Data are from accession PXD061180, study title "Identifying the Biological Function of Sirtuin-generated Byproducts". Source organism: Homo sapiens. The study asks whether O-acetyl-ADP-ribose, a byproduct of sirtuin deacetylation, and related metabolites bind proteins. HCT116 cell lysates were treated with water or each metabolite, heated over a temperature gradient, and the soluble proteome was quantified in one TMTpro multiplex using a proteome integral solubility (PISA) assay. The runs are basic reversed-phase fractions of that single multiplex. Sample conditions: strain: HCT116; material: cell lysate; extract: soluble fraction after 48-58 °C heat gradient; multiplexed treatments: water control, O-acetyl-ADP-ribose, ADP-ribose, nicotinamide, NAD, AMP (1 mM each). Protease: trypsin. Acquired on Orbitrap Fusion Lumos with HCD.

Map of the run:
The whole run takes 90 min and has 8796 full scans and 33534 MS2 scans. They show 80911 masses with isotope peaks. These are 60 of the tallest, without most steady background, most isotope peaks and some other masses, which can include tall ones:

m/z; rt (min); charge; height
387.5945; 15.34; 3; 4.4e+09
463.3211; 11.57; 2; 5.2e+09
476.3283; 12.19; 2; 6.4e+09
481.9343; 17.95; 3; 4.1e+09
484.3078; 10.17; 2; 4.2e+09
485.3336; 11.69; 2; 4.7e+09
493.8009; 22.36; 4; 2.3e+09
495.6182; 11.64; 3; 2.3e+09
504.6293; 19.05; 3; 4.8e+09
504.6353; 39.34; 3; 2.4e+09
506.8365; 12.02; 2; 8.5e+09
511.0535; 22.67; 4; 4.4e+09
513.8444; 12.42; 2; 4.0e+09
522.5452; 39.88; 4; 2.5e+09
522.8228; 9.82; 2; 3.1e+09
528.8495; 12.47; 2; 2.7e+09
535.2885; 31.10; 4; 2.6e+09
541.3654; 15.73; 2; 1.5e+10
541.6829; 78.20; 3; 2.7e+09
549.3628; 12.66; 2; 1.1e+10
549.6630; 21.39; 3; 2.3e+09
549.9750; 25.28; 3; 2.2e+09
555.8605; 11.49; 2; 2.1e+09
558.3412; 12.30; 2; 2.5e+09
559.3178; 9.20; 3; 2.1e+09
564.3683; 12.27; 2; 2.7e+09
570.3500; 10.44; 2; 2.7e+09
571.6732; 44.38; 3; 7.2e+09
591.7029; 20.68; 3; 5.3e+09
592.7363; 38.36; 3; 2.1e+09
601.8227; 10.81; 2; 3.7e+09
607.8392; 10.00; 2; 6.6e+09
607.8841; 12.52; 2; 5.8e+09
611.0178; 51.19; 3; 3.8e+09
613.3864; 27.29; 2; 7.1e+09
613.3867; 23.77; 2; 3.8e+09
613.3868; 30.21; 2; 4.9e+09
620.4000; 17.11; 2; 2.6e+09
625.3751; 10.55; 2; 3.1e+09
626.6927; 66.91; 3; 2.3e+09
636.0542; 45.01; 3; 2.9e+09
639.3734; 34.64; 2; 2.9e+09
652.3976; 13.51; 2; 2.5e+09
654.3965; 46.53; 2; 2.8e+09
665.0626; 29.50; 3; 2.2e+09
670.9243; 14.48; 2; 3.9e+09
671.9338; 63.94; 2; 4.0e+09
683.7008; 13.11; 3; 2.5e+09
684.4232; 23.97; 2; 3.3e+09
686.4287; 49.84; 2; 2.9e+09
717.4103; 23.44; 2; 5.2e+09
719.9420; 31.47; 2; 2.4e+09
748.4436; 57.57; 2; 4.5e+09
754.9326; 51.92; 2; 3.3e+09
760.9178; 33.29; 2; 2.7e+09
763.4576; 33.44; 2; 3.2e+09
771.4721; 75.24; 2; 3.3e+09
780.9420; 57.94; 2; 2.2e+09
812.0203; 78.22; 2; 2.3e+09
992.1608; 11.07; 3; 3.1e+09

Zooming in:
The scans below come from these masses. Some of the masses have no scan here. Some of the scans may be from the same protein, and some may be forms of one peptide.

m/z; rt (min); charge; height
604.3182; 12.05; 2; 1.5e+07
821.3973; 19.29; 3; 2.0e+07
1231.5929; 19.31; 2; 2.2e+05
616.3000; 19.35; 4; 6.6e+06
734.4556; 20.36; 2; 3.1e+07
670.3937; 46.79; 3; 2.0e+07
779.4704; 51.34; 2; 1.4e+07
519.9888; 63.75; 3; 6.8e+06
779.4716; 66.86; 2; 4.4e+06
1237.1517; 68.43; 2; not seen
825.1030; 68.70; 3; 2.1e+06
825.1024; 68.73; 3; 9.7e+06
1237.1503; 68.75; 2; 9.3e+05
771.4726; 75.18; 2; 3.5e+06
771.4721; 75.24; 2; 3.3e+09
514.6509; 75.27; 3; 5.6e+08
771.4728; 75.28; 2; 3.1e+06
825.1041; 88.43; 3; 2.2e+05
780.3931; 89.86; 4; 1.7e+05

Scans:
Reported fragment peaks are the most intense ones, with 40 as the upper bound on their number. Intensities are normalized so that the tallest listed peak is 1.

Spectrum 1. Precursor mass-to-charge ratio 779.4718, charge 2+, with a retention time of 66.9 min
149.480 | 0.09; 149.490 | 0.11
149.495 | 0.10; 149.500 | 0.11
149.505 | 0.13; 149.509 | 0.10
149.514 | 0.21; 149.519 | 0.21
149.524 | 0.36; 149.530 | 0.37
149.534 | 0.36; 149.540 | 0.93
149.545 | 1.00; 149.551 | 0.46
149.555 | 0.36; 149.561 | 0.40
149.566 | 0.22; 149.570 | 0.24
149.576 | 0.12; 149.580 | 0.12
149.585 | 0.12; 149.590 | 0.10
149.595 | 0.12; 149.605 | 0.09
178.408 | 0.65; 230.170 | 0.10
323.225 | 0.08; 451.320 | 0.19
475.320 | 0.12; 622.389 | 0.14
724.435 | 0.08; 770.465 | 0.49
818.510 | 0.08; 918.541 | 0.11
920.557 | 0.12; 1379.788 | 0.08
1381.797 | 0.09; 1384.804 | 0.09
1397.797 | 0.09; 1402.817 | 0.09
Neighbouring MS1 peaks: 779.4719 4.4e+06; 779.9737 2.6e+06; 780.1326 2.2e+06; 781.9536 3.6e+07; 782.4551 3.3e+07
Best match: unknown

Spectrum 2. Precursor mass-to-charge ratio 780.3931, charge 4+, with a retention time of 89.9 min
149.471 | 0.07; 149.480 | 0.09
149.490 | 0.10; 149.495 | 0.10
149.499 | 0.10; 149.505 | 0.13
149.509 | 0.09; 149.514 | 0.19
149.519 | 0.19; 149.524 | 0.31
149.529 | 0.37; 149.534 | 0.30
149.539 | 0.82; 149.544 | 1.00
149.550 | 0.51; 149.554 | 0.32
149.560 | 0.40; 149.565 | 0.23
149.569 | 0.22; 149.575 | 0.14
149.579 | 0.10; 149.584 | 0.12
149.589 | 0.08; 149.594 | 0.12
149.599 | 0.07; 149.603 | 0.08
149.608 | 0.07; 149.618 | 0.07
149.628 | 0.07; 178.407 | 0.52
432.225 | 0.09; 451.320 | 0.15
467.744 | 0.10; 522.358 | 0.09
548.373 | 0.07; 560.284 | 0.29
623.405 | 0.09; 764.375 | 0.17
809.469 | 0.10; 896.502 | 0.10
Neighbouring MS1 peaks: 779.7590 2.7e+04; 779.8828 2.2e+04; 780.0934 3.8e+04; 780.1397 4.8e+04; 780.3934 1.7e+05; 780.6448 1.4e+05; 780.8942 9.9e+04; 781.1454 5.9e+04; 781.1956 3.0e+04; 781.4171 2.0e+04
Best match: [TMTpro]-AEGSDVANAVLDGADC[Carbamidomethyl]IM[Oxidation]LSGETAK[TMTpro] - high
Fragment matches: 451.320 y1; 522.358 y2; 623.405 y3; 764.375 b5; 809.469 y5; 896.502 y6

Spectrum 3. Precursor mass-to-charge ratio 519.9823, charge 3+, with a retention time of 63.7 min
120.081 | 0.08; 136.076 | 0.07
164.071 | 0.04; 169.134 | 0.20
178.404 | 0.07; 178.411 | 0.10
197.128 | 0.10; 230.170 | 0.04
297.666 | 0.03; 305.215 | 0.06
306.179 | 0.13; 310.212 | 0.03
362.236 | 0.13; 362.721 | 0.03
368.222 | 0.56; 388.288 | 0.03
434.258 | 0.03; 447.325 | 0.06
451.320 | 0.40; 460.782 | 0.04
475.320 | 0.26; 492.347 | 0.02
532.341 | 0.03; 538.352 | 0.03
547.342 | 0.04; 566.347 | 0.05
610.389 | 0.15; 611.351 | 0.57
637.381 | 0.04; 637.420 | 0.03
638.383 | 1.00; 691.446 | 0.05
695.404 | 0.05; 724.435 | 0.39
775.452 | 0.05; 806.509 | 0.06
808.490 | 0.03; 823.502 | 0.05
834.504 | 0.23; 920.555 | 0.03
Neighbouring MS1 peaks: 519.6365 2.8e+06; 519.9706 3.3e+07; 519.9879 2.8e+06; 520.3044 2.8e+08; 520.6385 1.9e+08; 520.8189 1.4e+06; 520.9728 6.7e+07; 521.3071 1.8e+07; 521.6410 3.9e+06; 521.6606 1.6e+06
Best match: no peptide assigned

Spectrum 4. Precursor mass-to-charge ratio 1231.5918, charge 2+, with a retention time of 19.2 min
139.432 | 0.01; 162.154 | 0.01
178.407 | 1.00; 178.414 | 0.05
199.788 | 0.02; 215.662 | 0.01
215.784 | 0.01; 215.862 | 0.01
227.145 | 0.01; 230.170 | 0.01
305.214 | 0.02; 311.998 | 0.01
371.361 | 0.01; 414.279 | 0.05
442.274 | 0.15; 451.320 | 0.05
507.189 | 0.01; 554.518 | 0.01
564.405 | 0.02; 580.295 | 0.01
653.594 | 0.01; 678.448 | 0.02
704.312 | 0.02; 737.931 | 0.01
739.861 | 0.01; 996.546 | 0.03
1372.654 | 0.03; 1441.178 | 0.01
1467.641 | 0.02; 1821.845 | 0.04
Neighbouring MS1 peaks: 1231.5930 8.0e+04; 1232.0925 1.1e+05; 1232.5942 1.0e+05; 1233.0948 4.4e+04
Best match: [TMTpro]-HPEC[Carbamidomethyl]YVC[Carbamidomethyl]TDC[Carbamidomethyl]GTNLK[TMTpro] - high
Fragment matches: 305.214 cleaved tag; 414.279 a1; 442.274 b1; 451.320 y1; 564.405 y2; 678.448 y3; 996.546 y6; 1372.654 y9

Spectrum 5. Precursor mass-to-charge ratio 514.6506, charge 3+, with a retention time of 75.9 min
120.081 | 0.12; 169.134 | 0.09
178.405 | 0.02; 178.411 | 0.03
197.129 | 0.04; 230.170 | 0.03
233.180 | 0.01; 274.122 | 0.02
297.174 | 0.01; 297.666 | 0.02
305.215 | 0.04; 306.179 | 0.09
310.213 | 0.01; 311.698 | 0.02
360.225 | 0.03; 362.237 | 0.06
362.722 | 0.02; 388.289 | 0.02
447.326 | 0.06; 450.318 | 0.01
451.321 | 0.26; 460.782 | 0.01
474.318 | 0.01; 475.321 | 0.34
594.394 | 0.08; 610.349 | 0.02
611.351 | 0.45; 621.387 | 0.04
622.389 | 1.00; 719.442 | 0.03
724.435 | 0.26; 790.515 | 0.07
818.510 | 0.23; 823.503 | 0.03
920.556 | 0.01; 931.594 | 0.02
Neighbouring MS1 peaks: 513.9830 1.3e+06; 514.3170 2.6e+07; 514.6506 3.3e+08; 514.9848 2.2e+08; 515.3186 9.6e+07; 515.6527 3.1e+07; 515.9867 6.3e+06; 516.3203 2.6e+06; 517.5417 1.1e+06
Best match: [TMTpro]-GIFPVLC[Carbamidomethyl]K[TMTpro] - very high
Fragment matches: 120.081 Imm-F; 169.134 internal-PV-CO; 197.129 internal-PV; 274.122 internal-LC[Carbamidomethyl]; 297.666 y2-NH3 2+; 305.215 cleaved tag; 306.179 y2 2+; 310.213 internal-PVL; 362.237 b1; 362.722 y3 2+; 447.326 a2; 451.321 y1; 460.782 y5 2+; 475.321 b2; 594.394 a3; 611.351 y2; 622.389 b3; 719.442 b4; 724.435 y3; 790.515 a5; 818.510 b5; 823.503 y4; 920.556 y5; 931.594 b6

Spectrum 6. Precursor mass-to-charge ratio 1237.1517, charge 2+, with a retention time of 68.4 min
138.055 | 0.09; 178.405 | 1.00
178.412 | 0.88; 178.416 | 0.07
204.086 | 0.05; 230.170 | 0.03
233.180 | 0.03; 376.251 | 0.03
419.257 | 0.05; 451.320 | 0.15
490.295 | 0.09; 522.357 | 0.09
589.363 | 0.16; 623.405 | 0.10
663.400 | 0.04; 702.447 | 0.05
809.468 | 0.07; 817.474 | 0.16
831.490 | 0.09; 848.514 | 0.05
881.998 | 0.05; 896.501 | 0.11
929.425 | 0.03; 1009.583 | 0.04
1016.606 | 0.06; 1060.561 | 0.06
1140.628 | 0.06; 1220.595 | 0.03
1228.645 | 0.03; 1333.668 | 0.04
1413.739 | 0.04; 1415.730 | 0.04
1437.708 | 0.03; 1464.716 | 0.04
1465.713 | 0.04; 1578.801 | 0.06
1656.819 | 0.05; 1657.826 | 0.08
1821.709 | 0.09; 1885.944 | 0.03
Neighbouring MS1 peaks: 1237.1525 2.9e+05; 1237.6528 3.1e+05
Relative to scan 2, this peptide measures about 645.25 Da lighter. The peaks in common include that scan's y1, y2, y3, y5 and y6.
Best match: [TMTpro]-NAVLDGADC[Carbamidomethyl]IMLSGETAK[TMTpro] - very high
Fragment matches: 419.257 b1; 451.320 y1; 490.295 b2; 522.357 y2; 589.363 b3; 623.405 y3; 702.447 b4; 809.468 y5; 817.474 b5; 896.501 y6; 1009.583 y7; 1060.561 b8; 1140.628 y8; 1220.595 b9; 1228.645 precursor-NH3 2+; 1333.668 b10; 1413.739 y10; 1464.716 b11; 1465.713 b11 M+1; 1656.819 y13; 1657.826 y13 M+1

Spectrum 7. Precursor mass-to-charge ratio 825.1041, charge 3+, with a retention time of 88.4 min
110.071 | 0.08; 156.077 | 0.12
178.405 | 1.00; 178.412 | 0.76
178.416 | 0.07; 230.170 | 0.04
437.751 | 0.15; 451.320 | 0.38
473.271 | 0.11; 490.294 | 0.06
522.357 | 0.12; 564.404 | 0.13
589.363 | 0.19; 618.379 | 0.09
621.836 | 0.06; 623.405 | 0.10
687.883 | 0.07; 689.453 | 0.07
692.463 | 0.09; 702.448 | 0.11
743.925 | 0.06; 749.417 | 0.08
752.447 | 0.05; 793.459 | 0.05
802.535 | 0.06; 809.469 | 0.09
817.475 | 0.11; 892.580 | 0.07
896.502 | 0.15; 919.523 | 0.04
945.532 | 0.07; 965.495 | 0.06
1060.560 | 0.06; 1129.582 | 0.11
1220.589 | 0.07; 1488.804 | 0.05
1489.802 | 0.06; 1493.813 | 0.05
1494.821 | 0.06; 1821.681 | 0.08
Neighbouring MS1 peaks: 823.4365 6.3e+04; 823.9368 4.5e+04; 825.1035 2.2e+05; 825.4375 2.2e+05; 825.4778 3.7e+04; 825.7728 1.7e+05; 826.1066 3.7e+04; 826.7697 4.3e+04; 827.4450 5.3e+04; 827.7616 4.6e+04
The same neutral mass as scan 6, at another charge, but 20 min later. The peaks in common include scan 6's b5, b8, b9, y1, y2, y3, y5 and y6.
Best match: [TMTpro]-NAVLDGADC[Carbamidomethyl]IMLSGETAK[TMTpro] - very high
Fragment matches: 451.320 y1; 473.271 b2-NH3; 490.294 b2; 522.357 y2; 589.363 b3; 623.405 y3; 702.448 b4; 752.447 y4; 809.469 y5; 817.475 b5; 896.502 y6; 945.532 b7; 1060.560 b8; 1220.589 b9

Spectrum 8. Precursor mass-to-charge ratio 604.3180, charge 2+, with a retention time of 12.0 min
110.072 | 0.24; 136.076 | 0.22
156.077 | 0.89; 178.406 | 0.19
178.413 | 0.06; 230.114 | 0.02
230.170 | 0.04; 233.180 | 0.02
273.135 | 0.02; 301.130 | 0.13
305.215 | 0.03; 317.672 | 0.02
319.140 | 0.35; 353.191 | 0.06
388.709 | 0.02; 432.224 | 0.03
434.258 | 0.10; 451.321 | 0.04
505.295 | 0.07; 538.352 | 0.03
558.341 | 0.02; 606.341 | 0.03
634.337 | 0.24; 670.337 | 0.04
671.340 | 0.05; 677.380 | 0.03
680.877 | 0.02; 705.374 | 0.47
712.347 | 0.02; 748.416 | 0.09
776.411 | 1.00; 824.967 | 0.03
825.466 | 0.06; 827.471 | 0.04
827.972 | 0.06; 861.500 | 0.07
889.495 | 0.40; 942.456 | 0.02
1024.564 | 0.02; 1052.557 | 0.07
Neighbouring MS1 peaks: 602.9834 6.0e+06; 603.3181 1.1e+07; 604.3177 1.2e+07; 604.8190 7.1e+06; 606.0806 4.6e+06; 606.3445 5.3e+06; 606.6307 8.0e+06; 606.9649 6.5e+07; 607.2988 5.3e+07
Best match: [TMTpro]-EAEAAIYH - very high
Fragment matches: 110.072 Imm-H; 136.076 Imm-Y; 156.077 y1; 301.130 y2-H2O; 305.215 cleaved tag; 319.140 y2; 432.224 y3; 434.258 b1; 505.295 b2; 606.341 a3; 634.337 b3; 677.380 a4; 705.374 b4; 748.416 a5; 776.411 b5; 861.500 a6; 889.495 b6; 1024.564 a7; 1052.557 b7

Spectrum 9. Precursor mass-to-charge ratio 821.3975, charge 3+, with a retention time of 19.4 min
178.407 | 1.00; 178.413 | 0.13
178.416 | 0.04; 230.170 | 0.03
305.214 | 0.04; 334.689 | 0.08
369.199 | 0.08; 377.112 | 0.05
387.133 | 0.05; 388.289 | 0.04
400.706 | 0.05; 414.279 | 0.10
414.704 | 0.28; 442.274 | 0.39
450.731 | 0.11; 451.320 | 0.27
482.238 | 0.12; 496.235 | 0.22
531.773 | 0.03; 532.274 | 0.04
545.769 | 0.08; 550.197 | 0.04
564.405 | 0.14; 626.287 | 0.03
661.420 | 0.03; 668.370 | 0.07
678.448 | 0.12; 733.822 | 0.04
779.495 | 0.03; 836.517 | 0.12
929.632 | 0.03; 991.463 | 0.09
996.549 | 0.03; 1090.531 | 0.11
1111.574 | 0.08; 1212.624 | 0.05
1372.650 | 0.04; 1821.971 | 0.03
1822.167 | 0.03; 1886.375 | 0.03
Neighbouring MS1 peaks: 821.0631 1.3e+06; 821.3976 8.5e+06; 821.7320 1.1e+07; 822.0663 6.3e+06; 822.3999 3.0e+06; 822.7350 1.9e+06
The same neutral mass as scan 4, at another charge and at about the same time. The peaks in common include scan 4's b1, y1, y2, y3, y6 and y9.
Best match: [TMTpro]-HPEC[Carbamidomethyl]YVC[Carbamidomethyl]TDC[Carbamidomethyl]GTNLK[TMTpro] - very high
Fragment matches: 305.214 cleaved tag; 334.689 b3 2+; 377.112 internal-C[Carbamidomethyl]TD; 387.133 internal-PEC[Carbamidomethyl]; 414.279 a1; 414.704 b4 2+; 442.274 b1; 451.320 y1; 496.235 b5 2+; 545.769 b6 2+; 550.197 internal-PEC[Carbamidomethyl]Y; 564.405 y2; 661.420 y3-NH3; 668.370 b3; 678.448 y3; 733.822 b9 2+; 779.495 y4; 836.517 y5; 991.463 b5; 996.549 y6; 1090.531 b6; 1111.574 y7; 1212.624 y8; 1372.650 y9

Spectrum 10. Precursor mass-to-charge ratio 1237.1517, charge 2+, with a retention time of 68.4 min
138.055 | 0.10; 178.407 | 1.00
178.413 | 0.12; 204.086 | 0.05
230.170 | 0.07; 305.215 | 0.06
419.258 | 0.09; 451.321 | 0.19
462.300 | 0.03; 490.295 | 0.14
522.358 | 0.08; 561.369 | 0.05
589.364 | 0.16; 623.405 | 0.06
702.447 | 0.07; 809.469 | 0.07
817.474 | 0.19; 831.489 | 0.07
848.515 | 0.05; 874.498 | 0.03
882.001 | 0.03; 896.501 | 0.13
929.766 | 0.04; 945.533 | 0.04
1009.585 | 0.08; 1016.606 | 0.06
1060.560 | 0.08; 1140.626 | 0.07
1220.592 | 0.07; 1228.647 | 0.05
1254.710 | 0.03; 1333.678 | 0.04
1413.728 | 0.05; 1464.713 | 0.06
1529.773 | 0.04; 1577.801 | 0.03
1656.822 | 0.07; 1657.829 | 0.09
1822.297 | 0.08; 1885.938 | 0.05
The same precursor as scan 6 and at about the same time. The peaks in common include scan 6's y1, y2, y3, y5, y6, y7, y8 and y13.
Best match: [TMTpro]-NAVLDGADC[Carbamidomethyl]IMLSGETAK[TMTpro] - very high
Fragment matches: 305.215 cleaved tag; 419.258 b1; 451.321 y1; 462.300 a2; 490.295 b2; 522.358 y2; 561.369 a3; 589.364 b3; 623.405 y3; 702.447 b4; 809.469 y5; 817.474 b5; 874.498 b6; 896.501 y6; 945.533 b7; 1009.585 y7; 1060.560 b8; 1140.626 y8; 1220.592 b9; 1228.647 precursor-NH3 2+; 1333.678 b10; 1464.713 b11; 1577.801 b12; 1656.822 y13; 1657.829 y13 M+1

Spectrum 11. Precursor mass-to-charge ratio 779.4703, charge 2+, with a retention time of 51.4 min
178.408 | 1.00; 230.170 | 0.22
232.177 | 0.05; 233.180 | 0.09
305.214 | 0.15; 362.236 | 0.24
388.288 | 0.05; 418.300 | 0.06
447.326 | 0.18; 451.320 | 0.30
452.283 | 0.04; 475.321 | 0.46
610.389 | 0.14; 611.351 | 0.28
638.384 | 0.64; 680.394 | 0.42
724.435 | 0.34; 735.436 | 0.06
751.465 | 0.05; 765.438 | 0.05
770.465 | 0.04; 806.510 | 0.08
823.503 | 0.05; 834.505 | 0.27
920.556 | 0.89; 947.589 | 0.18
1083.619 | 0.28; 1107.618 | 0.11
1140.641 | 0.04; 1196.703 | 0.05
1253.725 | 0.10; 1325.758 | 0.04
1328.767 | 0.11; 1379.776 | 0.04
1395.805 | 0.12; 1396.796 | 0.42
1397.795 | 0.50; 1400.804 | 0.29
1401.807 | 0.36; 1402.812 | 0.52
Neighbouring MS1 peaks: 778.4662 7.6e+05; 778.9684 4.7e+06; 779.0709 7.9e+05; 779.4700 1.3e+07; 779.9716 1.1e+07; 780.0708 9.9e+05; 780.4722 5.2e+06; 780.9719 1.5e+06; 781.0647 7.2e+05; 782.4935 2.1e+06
Best match: unknown

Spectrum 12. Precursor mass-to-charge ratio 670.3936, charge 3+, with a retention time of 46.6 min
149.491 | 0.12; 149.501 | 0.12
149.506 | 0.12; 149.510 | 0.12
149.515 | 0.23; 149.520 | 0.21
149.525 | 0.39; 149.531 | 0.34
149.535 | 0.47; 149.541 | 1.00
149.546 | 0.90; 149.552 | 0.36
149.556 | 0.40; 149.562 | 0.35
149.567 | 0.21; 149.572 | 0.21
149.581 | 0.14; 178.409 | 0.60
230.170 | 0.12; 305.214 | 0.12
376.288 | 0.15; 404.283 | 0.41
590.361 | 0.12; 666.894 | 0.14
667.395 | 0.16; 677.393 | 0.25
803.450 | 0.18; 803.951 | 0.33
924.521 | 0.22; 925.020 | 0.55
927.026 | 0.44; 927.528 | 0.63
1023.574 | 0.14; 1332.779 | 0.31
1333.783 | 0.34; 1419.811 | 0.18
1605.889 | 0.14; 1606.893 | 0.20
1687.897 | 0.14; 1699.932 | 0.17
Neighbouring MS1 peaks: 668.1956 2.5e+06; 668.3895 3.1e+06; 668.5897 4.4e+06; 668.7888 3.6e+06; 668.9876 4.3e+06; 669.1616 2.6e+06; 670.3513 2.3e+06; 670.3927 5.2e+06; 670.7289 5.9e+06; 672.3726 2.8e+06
Best match: [TMTpro]-VWSPLVTEEGK[TMTpro]R - high
Fragment matches: 305.214 cleaved tag; 376.288 a1; 404.283 b1; 590.361 b2; 666.894 y9 2+; 667.395 y9 2+ M+1; 677.393 b3; 803.450 y11 2+; 803.951 y11 2+ M+1; 1023.574 y6; 1332.779 y9; 1333.783 y9 M+1; 1419.811 y10; 1605.889 y11; 1606.893 y11 M+1

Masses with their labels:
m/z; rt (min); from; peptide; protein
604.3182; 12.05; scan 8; [TMTpro]-EAEAAIYH; PKM
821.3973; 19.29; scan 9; [TMTpro]-HPEC[Carbamidomethyl]YVC[Carbamidomethyl]TDC[Carbamidomethyl]GTNLK[TMTpro]; PDLIM1
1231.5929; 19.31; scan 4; [TMTpro]-HPEC[Carbamidomethyl]YVC[Carbamidomethyl]TDC[Carbamidomethyl]GTNLK[TMTpro]; PDLIM1
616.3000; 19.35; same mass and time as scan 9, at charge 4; [TMTpro]-HPEC[Carbamidomethyl]YVC[Carbamidomethyl]TDC[Carbamidomethyl]GTNLK[TMTpro]; PDLIM1
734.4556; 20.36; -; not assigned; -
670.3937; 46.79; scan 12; [TMTpro]-VWSPLVTEEGK[TMTpro]R; PDLIM1
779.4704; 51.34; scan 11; not assigned; -
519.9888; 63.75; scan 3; not assigned; -
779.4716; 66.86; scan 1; not assigned; -
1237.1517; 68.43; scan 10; [TMTpro]-NAVLDGADC[Carbamidomethyl]IMLSGETAK[TMTpro]; PKM (or a close relative)
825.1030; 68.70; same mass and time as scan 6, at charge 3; [TMTpro]-NAVLDGADC[Carbamidomethyl]IMLSGETAK[TMTpro]; PKM (or a close relative)
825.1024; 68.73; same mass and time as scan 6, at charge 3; [TMTpro]-NAVLDGADC[Carbamidomethyl]IMLSGETAK[TMTpro]; PKM (or a close relative)
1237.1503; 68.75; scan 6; [TMTpro]-NAVLDGADC[Carbamidomethyl]IMLSGETAK[TMTpro]; PKM (or a close relative)
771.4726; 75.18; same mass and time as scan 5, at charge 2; [TMTpro]-GIFPVLC[Carbamidomethyl]K[TMTpro]; PKM
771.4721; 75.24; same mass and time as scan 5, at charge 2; [TMTpro]-GIFPVLC[Carbamidomethyl]K[TMTpro]; PKM
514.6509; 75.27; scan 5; [TMTpro]-GIFPVLC[Carbamidomethyl]K[TMTpro]; PKM
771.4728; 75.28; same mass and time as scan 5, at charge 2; [TMTpro]-GIFPVLC[Carbamidomethyl]K[TMTpro]; PKM
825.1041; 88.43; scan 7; [TMTpro]-NAVLDGADC[Carbamidomethyl]IMLSGETAK[TMTpro]; PKM (or a close relative)
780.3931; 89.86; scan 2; [TMTpro]-AEGSDVANAVLDGADC[Carbamidomethyl]IM[Oxidation]LSGETAK[TMTpro]; PKM

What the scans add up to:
- Scans 2, 5, 6, 7, 8 and 10: 4 peptides of Pyruvate kinase PKM (PKM, P14618). These scans cover residues 343-367, 384-391 and 468-475 of its 531 residues. 1 of the peptides could also come from a close relative.
- Scans 4, 9 and 12: 2 peptides of PDZ and LIM domain protein 1 (PDLIM1, O00151). These scans cover residues 88-99 and 280-294 of its 329 residues.